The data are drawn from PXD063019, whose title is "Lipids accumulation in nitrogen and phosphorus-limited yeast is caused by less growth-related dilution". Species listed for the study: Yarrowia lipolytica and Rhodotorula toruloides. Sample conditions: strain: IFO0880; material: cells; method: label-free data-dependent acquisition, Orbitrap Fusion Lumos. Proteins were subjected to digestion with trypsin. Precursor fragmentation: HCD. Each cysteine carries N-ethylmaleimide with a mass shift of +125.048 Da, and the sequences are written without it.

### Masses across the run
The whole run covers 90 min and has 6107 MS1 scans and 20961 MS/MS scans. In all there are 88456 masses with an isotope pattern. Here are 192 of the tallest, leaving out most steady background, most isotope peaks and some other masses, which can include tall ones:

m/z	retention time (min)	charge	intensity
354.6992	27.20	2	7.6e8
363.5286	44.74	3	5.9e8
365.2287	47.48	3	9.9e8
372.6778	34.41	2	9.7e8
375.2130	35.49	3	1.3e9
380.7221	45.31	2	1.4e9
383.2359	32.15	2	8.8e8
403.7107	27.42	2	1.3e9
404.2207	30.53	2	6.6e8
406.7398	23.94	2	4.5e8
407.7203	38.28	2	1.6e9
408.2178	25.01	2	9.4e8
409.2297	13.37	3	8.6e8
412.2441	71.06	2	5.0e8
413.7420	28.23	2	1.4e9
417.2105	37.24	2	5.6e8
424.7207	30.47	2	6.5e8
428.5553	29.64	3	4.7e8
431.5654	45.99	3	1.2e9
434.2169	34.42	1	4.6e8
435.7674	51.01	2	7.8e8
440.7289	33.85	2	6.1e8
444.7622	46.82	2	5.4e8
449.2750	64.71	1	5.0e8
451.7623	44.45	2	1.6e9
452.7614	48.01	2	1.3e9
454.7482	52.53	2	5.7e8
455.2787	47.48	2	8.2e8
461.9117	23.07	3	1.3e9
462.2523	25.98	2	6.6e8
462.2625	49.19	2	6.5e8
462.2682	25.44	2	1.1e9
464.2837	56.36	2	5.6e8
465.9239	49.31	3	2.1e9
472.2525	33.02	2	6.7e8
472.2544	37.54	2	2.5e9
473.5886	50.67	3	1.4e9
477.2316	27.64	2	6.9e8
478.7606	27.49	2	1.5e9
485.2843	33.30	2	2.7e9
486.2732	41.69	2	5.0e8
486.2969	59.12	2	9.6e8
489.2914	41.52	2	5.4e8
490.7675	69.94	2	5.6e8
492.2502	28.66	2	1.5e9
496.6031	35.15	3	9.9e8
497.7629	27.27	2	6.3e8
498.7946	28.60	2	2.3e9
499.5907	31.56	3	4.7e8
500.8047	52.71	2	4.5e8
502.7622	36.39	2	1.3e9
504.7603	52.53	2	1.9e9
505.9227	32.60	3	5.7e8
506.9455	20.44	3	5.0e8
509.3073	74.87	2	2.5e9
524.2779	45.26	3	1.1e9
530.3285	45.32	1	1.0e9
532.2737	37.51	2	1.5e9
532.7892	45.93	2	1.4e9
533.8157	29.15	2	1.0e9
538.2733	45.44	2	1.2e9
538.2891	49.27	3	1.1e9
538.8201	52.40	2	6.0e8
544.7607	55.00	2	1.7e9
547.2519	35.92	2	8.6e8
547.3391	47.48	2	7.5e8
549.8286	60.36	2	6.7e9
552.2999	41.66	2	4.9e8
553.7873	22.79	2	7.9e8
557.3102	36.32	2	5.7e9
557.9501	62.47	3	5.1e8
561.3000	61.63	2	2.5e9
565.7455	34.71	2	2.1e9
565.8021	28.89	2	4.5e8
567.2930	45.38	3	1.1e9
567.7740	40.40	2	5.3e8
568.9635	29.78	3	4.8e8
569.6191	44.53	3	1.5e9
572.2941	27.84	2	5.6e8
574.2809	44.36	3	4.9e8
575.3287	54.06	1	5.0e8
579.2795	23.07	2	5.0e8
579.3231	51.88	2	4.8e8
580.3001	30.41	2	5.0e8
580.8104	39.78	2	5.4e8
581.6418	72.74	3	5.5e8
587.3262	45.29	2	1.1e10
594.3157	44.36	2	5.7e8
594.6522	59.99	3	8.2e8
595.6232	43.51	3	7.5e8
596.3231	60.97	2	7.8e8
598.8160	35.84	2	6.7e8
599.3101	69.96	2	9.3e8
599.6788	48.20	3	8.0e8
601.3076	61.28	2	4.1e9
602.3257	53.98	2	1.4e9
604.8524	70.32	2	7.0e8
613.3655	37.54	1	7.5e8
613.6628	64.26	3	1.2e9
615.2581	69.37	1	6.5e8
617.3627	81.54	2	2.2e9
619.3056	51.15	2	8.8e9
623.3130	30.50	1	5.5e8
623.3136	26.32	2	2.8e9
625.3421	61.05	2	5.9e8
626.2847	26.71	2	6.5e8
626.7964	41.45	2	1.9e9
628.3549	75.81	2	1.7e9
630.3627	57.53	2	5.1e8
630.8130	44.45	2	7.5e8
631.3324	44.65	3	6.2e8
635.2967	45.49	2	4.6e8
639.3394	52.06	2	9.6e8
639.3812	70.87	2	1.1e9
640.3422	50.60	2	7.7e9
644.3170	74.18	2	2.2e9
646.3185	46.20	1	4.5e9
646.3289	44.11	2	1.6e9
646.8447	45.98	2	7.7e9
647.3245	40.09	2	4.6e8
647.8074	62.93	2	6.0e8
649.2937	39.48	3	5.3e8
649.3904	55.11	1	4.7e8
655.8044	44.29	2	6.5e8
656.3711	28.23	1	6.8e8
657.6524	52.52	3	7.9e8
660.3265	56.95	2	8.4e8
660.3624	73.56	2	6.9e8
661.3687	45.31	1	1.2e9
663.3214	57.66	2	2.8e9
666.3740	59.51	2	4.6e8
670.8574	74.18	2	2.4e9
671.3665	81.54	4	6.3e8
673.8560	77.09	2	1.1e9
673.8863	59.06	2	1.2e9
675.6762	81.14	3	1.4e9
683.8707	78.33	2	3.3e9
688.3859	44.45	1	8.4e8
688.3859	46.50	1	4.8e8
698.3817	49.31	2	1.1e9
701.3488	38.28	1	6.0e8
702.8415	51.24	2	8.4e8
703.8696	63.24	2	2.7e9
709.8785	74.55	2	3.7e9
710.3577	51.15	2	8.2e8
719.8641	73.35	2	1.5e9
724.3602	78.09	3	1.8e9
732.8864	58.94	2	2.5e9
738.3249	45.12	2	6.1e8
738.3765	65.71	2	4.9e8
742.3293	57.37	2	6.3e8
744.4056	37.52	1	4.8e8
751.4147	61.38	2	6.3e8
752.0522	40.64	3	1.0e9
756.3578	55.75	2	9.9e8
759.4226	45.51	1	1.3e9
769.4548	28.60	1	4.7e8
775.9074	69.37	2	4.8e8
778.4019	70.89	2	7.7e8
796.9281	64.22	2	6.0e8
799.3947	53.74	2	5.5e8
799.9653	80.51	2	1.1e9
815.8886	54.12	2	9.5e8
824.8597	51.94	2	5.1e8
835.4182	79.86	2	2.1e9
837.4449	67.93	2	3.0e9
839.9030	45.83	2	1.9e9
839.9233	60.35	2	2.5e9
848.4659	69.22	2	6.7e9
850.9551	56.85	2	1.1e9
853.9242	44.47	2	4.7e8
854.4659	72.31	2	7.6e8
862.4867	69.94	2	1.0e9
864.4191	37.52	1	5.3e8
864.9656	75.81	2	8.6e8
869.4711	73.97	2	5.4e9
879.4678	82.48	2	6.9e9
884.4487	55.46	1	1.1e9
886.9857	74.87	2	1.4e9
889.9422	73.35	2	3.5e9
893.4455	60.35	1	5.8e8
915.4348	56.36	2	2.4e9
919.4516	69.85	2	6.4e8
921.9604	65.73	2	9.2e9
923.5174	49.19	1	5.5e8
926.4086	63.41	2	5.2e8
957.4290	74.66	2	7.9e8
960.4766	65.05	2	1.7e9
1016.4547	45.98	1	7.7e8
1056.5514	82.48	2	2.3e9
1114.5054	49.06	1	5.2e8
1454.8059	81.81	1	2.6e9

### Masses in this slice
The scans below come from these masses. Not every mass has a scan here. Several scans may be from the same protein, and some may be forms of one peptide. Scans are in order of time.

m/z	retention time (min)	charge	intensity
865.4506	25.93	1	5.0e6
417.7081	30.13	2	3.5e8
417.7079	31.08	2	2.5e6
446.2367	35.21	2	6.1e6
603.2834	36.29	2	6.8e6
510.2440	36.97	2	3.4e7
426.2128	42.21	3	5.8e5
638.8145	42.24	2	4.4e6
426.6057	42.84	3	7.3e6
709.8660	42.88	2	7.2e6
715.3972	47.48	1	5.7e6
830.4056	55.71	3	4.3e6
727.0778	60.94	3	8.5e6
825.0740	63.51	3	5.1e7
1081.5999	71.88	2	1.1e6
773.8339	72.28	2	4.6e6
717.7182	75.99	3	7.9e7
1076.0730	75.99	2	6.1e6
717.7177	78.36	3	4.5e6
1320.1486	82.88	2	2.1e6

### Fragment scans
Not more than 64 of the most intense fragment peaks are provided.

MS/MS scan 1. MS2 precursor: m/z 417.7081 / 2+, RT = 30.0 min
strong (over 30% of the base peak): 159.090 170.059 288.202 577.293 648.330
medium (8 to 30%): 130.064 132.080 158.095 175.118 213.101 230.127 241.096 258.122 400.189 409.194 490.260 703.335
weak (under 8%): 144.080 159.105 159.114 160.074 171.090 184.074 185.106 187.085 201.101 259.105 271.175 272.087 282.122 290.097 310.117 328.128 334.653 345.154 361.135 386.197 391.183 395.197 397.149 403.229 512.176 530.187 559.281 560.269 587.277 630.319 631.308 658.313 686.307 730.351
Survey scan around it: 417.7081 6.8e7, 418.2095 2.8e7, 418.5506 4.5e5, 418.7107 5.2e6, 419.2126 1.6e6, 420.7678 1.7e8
What each peak is: y1 +R = 175.118, y2 +L = 288.202, y3 +D = 403.229, y4 +S = 490.260, y5 +S = 577.293, y6 +A = 648.330, b2 +WA = 258.122, b3 +S = 345.154, y2-17 = 271.175, y3-17 = 386.197, y5-18 = 559.281, y5-17 = 560.269, y6-18 = 630.319, y6-17 = 631.308, a2 = 230.127, precursor-17(2+) = 409.194, SSD-18 internal = 272.087, SSD internal = 290.097, ASSD internal = 361.135, immonium W = 159.090
Rank 1: WASSDLR (very high)
Protein: 2-isopropylmalate synthase (FGENESH: predicted gene_7.356, A0A0K3CHY4)

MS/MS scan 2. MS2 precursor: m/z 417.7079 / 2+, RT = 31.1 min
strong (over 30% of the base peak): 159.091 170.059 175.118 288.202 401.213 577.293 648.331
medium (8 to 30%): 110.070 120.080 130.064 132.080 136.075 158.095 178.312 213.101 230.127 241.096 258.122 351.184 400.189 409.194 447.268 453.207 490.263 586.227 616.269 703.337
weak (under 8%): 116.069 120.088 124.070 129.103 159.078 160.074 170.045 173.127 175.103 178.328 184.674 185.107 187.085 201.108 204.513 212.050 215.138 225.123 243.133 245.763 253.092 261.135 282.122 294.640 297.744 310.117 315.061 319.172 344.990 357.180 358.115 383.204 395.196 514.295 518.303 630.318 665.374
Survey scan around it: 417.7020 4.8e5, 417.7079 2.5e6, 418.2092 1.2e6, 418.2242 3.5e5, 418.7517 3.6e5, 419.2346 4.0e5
Same precursor as scan 1. The peaks in common include that scan's b2, y1, y2, y4, y5 and y6.
What each peak is: y1 +R = 175.118, y2 +L = 288.202, y4 +SD = 490.263, y5 +S = 577.293, y6 +A = 648.331, b2 +WA = 258.122, y1-17 = 158.095, y6-18 = 630.318, a2 = 230.127, precursor-17(2+) = 409.194, AS internal = 159.078, immonium W = 159.091
Rank 1: WASSDLR (high)
Protein: 2-isopropylmalate synthase (FGENESH: predicted gene_7.356, A0A0K3CHY4)

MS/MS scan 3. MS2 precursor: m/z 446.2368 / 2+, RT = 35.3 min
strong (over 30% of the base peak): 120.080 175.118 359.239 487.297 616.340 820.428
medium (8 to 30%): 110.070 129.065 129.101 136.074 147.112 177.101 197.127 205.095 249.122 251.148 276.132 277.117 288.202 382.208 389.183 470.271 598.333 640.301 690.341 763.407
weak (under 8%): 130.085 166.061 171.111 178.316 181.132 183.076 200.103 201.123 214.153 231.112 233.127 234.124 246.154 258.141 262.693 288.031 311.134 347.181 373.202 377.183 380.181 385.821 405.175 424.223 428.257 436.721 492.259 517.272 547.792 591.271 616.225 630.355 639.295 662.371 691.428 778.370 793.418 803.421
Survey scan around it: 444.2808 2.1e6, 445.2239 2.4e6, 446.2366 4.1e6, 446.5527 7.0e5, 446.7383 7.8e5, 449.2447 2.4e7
What each peak is: y1 +R = 175.118, y2 +I = 288.202, y3 +A = 359.239, y4 +Q = 487.297, y5 +E = 616.340, y6 +F = 763.407, y6(2+) = 382.208, y7 +G = 820.428, b2 +AG = 129.065, b3 +F = 276.132, b4 +E = 405.175, y4-17 = 470.271, y5-18 = 598.333, y6-18(2+) = 373.202, a4 = 377.183, GF-28 internal = 177.101, QA internal = 200.103, GF internal = 205.095, FE-28 internal = 249.122, FE internal = 277.117, immonium F = 120.080
Rank 1: AGFEQAIR (very high)
Protein: alpha-1,2-Mannosidase (AAT19DRAFT_11135, A0A2S9ZX85)

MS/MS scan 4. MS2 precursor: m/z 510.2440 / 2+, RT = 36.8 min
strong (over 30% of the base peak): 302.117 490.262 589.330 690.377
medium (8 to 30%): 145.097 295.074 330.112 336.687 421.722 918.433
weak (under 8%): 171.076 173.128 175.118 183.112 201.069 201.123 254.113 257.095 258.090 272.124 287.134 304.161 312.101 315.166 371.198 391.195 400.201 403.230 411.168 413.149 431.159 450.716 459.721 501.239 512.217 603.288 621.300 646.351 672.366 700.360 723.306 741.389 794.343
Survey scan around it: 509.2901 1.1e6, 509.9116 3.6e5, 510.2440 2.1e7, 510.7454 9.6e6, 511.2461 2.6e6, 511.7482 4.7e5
What each peak is: y1 +R = 175.118, y2 +E = 304.161, y3 +V = 403.230, y4 +S = 490.262, y5 +V = 589.330, y6 +T = 690.377, y7 +C = 918.433, y7(2+) = 459.721, b2 +TC = 330.112, b3 +T = 431.159, y2-17 = 287.134, y6-18 = 672.366, y6-18(2+) = 336.687, y7-18(2+) = 450.716, b2-18 = 312.101, b3-18 = 413.149, b4-18 = 512.217, a2 = 302.117, precursor-18(2+) = 501.239, TV-28 internal = 173.128, TV-18 internal = 183.112, TV internal = 201.123
Rank 1: TCTVSVER (very high)
Protein: RHTO0S03e02036g1_1 (RHTO0S_03e02036g, A0A061ATJ8)

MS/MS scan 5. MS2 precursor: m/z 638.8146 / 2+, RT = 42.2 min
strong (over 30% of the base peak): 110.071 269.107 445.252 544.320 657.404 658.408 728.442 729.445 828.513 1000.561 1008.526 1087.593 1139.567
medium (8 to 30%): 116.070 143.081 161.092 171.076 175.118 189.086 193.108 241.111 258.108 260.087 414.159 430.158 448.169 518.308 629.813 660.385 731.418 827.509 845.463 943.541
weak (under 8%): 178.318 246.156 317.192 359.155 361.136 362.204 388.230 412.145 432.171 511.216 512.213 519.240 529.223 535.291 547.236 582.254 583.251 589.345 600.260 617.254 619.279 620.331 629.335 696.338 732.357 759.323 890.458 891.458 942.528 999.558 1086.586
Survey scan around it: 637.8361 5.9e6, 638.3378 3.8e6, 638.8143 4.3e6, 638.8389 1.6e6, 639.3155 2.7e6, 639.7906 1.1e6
What each peak is: y1 +R = 175.118, y4 +PVF = 518.308, y5 +A = 589.345, y6 +A = 660.385, y7 +A = 731.418, y8 +N = 845.463, y9 +Y = 1008.526, y10 +M = 1139.567, b2 +HM = 269.107, b3 +Y = 432.171, b5 +NA = 617.254, b7 +AA = 759.323, b3-18 = 414.159, a2 = 241.111, precursor-18(2+) = 629.813, immonium H = 110.071
Rank 1: HMYNAAAPVFR (very high)
Protein: 2-isopropylmalate synthase (FGENESH: predicted gene_7.356, A0A0K3CHY4)

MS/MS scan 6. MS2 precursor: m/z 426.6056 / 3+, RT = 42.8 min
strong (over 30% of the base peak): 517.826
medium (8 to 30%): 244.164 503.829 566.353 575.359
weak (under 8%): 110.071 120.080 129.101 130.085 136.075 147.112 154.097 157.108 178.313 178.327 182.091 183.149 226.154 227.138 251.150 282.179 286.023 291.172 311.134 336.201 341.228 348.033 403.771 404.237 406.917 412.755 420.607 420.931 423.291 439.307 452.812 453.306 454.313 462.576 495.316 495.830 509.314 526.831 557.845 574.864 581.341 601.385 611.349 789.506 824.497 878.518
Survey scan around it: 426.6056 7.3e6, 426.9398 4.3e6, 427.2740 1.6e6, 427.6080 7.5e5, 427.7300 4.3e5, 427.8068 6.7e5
What each peak is: y1 +K = 147.112, y2 +P = 244.164, y7 = 824.497, y7(2+) = 412.755, b3 +RIA = 341.228, b4 +L = 454.313, b7(2+) +PVR = 403.771, b8(2+) +V = 453.306, b9(2+) +E = 517.826, b10(2+) +P = 566.353, y1-18 = 129.101, y1-17 = 130.085, y2-18 = 226.154, y2-17 = 227.138, y5-17 = 611.349, y7-17(2+) = 404.237, b7-17 = 789.506, b9-17(2+) = 509.314, b10-17(2+) = 557.845, precursor-18(3+) = 420.607, precursor-17(3+) = 420.931, ALP internal = 282.179, PVRVE internal = 581.341
Rank 1: RIALPVRVEPK (very high)
Protein: BY PROTMAP: gi|472585950|gb|EMS23492.1| vacuolar transporter chaperone 1 [Rhodosporidium toruloides NP11] gi|647395652|emb|CDR37243.1| RHTO0S02e12486g1_1 [Rhodosporidium toruloides] (FGENESH: predicted gene_5.148, A0A0K3CDR6)

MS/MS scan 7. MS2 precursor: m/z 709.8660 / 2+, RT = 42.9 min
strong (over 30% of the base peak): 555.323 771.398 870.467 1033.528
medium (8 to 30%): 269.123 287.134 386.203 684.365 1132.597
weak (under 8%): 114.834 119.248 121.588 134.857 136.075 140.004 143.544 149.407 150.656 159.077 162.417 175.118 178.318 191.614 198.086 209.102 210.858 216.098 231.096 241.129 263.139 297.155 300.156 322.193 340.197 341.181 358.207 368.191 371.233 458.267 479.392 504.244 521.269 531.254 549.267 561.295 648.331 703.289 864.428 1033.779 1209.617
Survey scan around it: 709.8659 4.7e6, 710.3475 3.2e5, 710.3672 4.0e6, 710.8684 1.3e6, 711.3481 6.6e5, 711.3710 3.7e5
What each peak is: y1 +R = 175.118, y4 +SPV = 458.267, y5 +P = 555.323, y6 +E = 684.365, y7 +S = 771.398, y8 +V = 870.467, y9 +Y = 1033.528, y10 +V = 1132.597, b3 +GAS = 216.098, b4 +A = 287.134, b5 +V = 386.203, b6 +Y = 549.267, b7 +V = 648.331, b3-18 = 198.086, b4-18 = 269.123, b5-18 = 368.191, b6-18 = 531.254, a5 = 358.207, a6 = 521.269, AS internal = 159.077, VY internal = 263.139, immonium Y = 136.075
Rank 1: GASAVYVSEPSPVR (very high)
Protein: RHTO0S01e01354g1_1 (RHTO0S_01e01354g, A0A061ALD8)

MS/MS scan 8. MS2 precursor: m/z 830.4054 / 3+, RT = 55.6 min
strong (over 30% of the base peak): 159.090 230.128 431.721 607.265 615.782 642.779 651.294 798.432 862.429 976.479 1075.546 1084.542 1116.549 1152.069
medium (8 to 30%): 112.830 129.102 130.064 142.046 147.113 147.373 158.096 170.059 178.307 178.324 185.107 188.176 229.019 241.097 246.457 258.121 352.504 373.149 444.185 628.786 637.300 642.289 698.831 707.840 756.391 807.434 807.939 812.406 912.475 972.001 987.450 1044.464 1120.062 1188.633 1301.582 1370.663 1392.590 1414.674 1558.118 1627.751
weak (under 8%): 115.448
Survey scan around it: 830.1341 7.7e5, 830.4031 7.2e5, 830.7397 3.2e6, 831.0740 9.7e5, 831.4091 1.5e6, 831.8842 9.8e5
What each peak is: y1 +K = 147.113, y7 = 862.429, y7(2+) = 431.721, y8 +N = 976.479, y9 +V = 1075.546, y10 +L = 1188.633, y17(2+) = 972.001, y20(2+) +SSD = 1116.549, y21(2+) +A = 1152.069, b2 +WA = 258.121, b11(2+) = 615.782, b12 +A = 1301.582, b12(2+) = 651.294, b13 +L = 1414.674, b13(2+) = 707.840, y1-18 = 129.102, y7-64 = 798.432, y8-64 = 912.475, y21-64(2+) = 1120.062, b6-18 = 642.289, b11-17(2+) = 607.265, b12-17(2+) = 642.779, b13-18(2+) = 698.831, a2 = 230.128, immonium W = 159.090
Rank 1: WASSDLRDGNQALVNPM[Oxidation]TIEQK (high)
Protein: 2-isopropylmalate synthase (FGENESH: predicted gene_7.356, A0A0K3CHY4)

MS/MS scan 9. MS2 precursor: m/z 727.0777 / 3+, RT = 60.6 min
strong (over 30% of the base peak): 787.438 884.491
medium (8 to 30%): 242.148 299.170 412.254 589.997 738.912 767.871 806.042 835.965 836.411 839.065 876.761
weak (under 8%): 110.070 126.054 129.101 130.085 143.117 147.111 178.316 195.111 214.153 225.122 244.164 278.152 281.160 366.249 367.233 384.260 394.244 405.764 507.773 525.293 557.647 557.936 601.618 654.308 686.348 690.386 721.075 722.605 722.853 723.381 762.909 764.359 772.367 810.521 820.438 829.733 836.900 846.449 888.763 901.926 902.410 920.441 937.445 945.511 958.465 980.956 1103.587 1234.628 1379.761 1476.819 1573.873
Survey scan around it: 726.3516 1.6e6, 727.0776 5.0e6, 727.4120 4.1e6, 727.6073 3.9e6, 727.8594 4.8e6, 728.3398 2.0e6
What each peak is: y1 +K = 147.111, y2 +P = 244.164, y7 = 810.521, y7(2+) = 405.764, y13 = 1379.761, y13(2+) = 690.386, y14 +P = 1476.819, y14(2+) = 738.912, y15 +P = 1573.873, y15(2+) = 787.438, y16(2+) +P = 835.965, y17(2+) +P = 884.491, b2 +QL = 242.148, b3 +G = 299.170, b4 +I = 412.254, y1-18 = 129.101, y1-17 = 130.085, b2-17 = 225.122, b3-18 = 281.160, b4-18 = 394.244, a2 = 214.153, a4 = 384.260, precursor-18(3+) = 721.075, PP internal = 195.111
Rank 1: QLGIPPPPPSQAADVRPTLPK (very high)
Protein: Histone deacetylase interacting domain-containing protein (AAT19DRAFT_15878, A0A2T0A540)
Probably mixed in: LQAREFTVSAMHGDMEQAQREVIMK [z=4] - y2 = 278.152, b7 = 846.449, b8 = 945.511, b10 = 1103.587, b11 = 1234.628

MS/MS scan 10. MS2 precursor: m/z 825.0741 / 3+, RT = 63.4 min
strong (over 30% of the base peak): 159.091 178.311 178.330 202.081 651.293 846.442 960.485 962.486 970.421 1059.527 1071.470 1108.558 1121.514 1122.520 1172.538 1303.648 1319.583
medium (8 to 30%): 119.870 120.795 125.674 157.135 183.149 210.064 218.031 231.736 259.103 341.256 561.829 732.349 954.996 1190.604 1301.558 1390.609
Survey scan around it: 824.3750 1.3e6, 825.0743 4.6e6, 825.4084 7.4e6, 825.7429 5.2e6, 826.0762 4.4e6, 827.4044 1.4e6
Relative to scan 8, this peptide measures about 15.99 Da lighter. The peaks in common include that scan's b12(2+). Moved by the same mass, divided by the ion's charge: scan 8's y7 to 846.442, y8 to 960.485, y20(2+) to 1108.558.
What each peak is: y7 = 846.442, y8 +N = 960.485, y20(2+) = 1108.558, b12(2+) = 651.293, y6-17 = 732.349, y17-18(2+) = 954.996, b9-18 = 970.421, immonium W = 159.091
Rank 1: WASSDLRDGNQALVNPMTIEQK (low)
Protein: 2-isopropylmalate synthase (FGENESH: predicted gene_7.356, A0A0K3CHY4), if the peptide is right

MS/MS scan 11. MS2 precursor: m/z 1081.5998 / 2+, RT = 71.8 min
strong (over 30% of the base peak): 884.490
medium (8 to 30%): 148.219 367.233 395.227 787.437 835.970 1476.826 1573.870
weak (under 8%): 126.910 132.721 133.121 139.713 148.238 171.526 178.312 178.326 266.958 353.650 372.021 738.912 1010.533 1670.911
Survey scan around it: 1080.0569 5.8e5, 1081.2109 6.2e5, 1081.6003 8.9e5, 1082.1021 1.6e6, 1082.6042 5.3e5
Against scan 9, this peptide measures about 17.03 Da lighter. The peaks in common include that scan's y14, y14(2+), y15, y15(2+), y16(2+) and y17(2+). Moved by the same mass: that scan's b4 to 395.227.
What each peak is: y14 = 1476.826, y14(2+) = 738.912, y15 +P = 1573.870, y15(2+) = 787.437, y16 +P = 1670.911, y16(2+) = 835.970, y17(2+) +P = 884.490, b4 = 395.227, a4 = 367.233
Rank 1: [Gln->pyro-Glu]-QLGIPPPPPSQAADVRPTLPK (low)
Protein: Histone deacetylase interacting domain-containing protein (AAT19DRAFT_15878, A0A2T0A540), if the peptide is right

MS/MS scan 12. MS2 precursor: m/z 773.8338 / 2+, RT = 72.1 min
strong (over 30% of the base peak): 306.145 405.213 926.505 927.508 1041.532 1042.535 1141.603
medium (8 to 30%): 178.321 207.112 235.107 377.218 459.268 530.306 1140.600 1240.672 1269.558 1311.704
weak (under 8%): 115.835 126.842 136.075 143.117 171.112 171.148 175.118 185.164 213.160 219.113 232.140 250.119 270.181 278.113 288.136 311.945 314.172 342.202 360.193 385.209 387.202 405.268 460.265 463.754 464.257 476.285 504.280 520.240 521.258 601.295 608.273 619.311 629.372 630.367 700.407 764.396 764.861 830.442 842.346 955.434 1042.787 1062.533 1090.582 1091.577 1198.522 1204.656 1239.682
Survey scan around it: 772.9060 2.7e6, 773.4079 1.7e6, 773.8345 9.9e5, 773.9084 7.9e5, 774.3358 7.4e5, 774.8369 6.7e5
What each peak is: y1 +R = 175.118, y5 = 842.346, y6 +I = 955.434, y8 +DQ = 1198.522, y9 +A = 1269.558, b2 +NY = 278.113, a2 = 250.119, immonium Y = 136.075
Rank 1: NYADQIEYFCR (very low)
Protein: 2-isopropylmalate synthase (FGENESH: predicted gene_7.356, A0A0K3CHY4), if the peptide is right

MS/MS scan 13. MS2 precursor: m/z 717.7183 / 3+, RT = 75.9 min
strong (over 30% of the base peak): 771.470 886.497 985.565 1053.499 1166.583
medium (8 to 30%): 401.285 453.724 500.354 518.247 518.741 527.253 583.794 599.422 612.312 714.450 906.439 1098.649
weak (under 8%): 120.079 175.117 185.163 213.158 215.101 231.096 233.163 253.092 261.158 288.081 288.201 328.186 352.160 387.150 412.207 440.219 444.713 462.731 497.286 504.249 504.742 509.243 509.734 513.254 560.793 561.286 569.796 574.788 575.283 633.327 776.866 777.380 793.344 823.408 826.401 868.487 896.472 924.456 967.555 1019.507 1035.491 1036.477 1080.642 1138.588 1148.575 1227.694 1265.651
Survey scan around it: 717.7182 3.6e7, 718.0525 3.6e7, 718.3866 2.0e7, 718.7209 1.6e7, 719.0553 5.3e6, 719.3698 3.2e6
What each peak is: y1 +R = 175.117, y2 +I = 288.201, y3 +L = 401.285, y4 +V = 500.354, y5 +V = 599.422, y6 +D = 714.450, y7 +G = 771.470, y8 +D = 886.497, y9 +V = 985.565, y10 +L = 1098.649, y11 +E = 1227.694, y16(2+) = 896.472, b2 +FL = 261.158, b4 +VH = 497.286, b5 +D = 612.312, b7 +PN = 823.408, b7(2+) = 412.207, b8 +T = 924.456, b8(2+) = 462.731, b9 +E = 1053.499, b9(2+) = 527.253, b10 +L = 1166.583, b10(2+) = 583.794, b11 +V = 1265.651, b11(2+) = 633.327, b14(2+) +DGD = 776.866, b15(2+) +V = 826.401, y8-18 = 868.487, y9-18 = 967.555, y10-18 = 1080.642, b8-18 = 906.439, b8-18(2+) = 453.724, b9-18 = 1035.491, b9-17 = 1036.477, b9-18(2+) = 518.247, b9-17(2+) = 518.741, b10-18 = 1148.575, b10-18(2+) = 574.788, b10-17(2+) = 575.283, a2 = 233.163, a10 = 1138.588, LV-28 internal = 185.163, LV internal = 213.158, VD internal = 215.101, TE internal = 231.096, HD internal = 253.092, DGD internal = 288.081, LVD internal = 328.186, VHD internal = 352.160, VDGD internal = 387.150, immonium F = 120.079
Rank 1: FLVHDPNTELVDGDVVLIR (very high)
Protein: RHTO0S03e02036g1_1 (RHTO0S_03e02036g, A0A061ATJ8)

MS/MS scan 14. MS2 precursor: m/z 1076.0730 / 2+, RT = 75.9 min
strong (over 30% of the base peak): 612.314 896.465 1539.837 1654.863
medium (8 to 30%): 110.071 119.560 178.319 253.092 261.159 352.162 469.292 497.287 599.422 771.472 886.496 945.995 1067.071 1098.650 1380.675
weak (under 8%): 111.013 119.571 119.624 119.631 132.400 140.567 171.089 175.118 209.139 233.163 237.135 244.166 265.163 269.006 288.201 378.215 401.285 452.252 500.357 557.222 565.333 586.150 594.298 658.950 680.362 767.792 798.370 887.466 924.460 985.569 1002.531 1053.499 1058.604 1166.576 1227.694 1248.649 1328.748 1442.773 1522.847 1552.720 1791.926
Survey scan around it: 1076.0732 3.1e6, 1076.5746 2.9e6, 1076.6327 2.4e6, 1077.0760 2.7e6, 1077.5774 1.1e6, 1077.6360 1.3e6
The same neutral mass as scan 13, in a different charge state and at about the same time. Shared peaks include that scan's y4, y5, y7, y8, y9, y10, y11 and y16(2+).
What each peak is: y1 +R = 175.118, y2 +I = 288.201, y3 +L = 401.285, y4 +V = 500.357, y5 +V = 599.422, y7 +GD = 771.472, y8 +D = 886.496, y9 +V = 985.569, y10 +L = 1098.650, y11 +E = 1227.694, y12 +T = 1328.748, y13 +N = 1442.773, y14 +P = 1539.837, y15 +D = 1654.863, y16 +H = 1791.926, y16(2+) = 896.465, y17(2+) +V = 945.995, y18(2+) +L = 1002.531, b2 +FL = 261.159, b4 +VH = 497.287, b5 +D = 612.314, b8 +PNT = 924.460, b9 +E = 1053.499, b10 +L = 1166.576, b12 +VD = 1380.675, b14 +GD = 1552.720, y16-18(2+) = 887.466, b5-18 = 594.298, a2 = 233.163, a4 = 469.292, precursor-18(2+) = 1067.071, VH-28 internal = 209.139, VH internal = 237.135, HD internal = 253.092, VHD internal = 352.162, immonium H = 110.071
Rank 1: FLVHDPNTELVDGDVVLIR (very high)
Protein: RHTO0S03e02036g1_1 (RHTO0S_03e02036g, A0A061ATJ8)

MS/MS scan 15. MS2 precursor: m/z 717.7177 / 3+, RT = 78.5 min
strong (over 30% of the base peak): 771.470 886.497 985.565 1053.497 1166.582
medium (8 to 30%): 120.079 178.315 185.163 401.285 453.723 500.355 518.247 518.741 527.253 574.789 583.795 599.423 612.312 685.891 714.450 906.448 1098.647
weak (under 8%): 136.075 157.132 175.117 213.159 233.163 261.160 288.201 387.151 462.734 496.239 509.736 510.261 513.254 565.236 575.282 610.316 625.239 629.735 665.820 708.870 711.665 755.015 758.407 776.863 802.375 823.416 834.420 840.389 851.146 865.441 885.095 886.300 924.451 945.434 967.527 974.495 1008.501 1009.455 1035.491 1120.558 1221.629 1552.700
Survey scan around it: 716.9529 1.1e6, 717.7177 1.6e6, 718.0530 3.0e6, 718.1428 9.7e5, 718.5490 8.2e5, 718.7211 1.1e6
Same neutral mass as scan 14, at another charge, but 3 min later. Shared peaks include scan 14's y2, y3, y4, y5, y7, y8, y9 and y10.
What each peak is: y1 +R = 175.117, y2 +I = 288.201, y3 +L = 401.285, y4 +V = 500.355, y5 +V = 599.423, y6 +D = 714.450, y7 +G = 771.470, y8 +D = 886.497, y9 +V = 985.565, y10 +L = 1098.647, b2 +FL = 261.160, b5 +VHD = 612.312, b7 +PN = 823.416, b8 +T = 924.451, b8(2+) = 462.734, b9 +E = 1053.497, b9(2+) = 527.253, b10 +L = 1166.582, b10(2+) = 583.795, b14(2+) = 776.863, b8-18 = 906.448, b8-18(2+) = 453.723, b9-18 = 1035.491, b9-18(2+) = 518.247, b9-17(2+) = 518.741, b10-18(2+) = 574.789, b10-17(2+) = 575.282, a2 = 233.163, LV-28 internal = 185.163, LV internal = 213.159, VDGD internal = 387.151, immonium F = 120.079
Rank 1: FLVHDPNTELVDGDVVLIR (very high)
Protein: RHTO0S03e02036g1_1 (RHTO0S_03e02036g, A0A061ATJ8)

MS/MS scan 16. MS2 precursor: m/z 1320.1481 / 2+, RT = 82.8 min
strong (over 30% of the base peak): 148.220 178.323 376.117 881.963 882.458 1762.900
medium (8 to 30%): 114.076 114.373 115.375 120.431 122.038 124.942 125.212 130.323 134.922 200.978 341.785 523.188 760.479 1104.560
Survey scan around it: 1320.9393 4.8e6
What each peak is: none made
Rank 1: not identified

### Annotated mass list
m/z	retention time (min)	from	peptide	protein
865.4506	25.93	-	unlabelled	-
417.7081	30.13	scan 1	WASSDLR	2-isopropylmalate synthase (A0A0K3CHY4)
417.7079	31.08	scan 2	WASSDLR	2-isopropylmalate synthase (A0A0K3CHY4)
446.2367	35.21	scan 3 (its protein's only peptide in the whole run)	AGFEQAIR	alpha-1,2-Mannosidase (A0A2S9ZX85) (rests on one peptide)
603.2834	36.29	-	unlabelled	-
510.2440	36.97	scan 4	TCTVSVER	RHTO0S03e02036g1_1 (A0A061ATJ8)
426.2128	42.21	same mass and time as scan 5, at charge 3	HMYNAAAPVFR	2-isopropylmalate synthase (A0A0K3CHY4)
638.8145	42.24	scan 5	HMYNAAAPVFR	2-isopropylmalate synthase (A0A0K3CHY4)
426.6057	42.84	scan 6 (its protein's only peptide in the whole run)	RIALPVRVEPK	BY PROTMAP: gi|472585950|gb|EMS23492.1| vacuolar transporter chaperone 1 [Rhodosporidium toruloides NP11] gi|647395652|emb|CDR37243.1| RHTO0S02e12486g1_1 [Rhodosporidium toruloides] (A0A0K3CDR6) (rests on one peptide)
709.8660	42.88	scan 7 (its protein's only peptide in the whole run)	GASAVYVSEPSPVR	RHTO0S01e01354g1_1 (A0A061ALD8) (rests on one peptide)
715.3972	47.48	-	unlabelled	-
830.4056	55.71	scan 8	WASSDLRDGNQALVNPM[Oxidation]TIEQK	2-isopropylmalate synthase (A0A0K3CHY4)
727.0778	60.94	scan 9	QLGIPPPPPSQAADVRPTLPK	Histone deacetylase interacting domain-containing protein (A0A2T0A540)
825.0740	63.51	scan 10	WASSDLRDGNQALVNPMTIEQK (uncertain)	2-isopropylmalate synthase (A0A0K3CHY4), if the peptide is right
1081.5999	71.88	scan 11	[Gln->pyro-Glu]-QLGIPPPPPSQAADVRPTLPK (uncertain)	Histone deacetylase interacting domain-containing protein (A0A2T0A540), if the peptide is right
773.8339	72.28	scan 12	NYADQIEYFCR (only a guess)	2-isopropylmalate synthase (A0A0K3CHY4), if the peptide is right
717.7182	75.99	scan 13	FLVHDPNTELVDGDVVLIR	RHTO0S03e02036g1_1 (A0A061ATJ8)
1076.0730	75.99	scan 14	FLVHDPNTELVDGDVVLIR	RHTO0S03e02036g1_1 (A0A061ATJ8)
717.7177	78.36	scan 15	FLVHDPNTELVDGDVVLIR	RHTO0S03e02036g1_1 (A0A061ATJ8)
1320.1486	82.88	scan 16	unlabelled	-

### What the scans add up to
- Scans 1, 2, 5 and 8: 3 peptides of 2-isopropylmalate synthase (FGENESH: predicted gene_7.356, A0A0K3CHY4). These scans cover residues 60-81 and 153-163 of its 614 residues. Scans 10 and 12 may belong here too.
- Scans 4, 13, 14 and 15: 2 peptides of RHTO0S03e02036g1_1 (RHTO0S_03e02036g, A0A061ATJ8). These scans cover residues 104-111 and 128-146 of its 213 residues.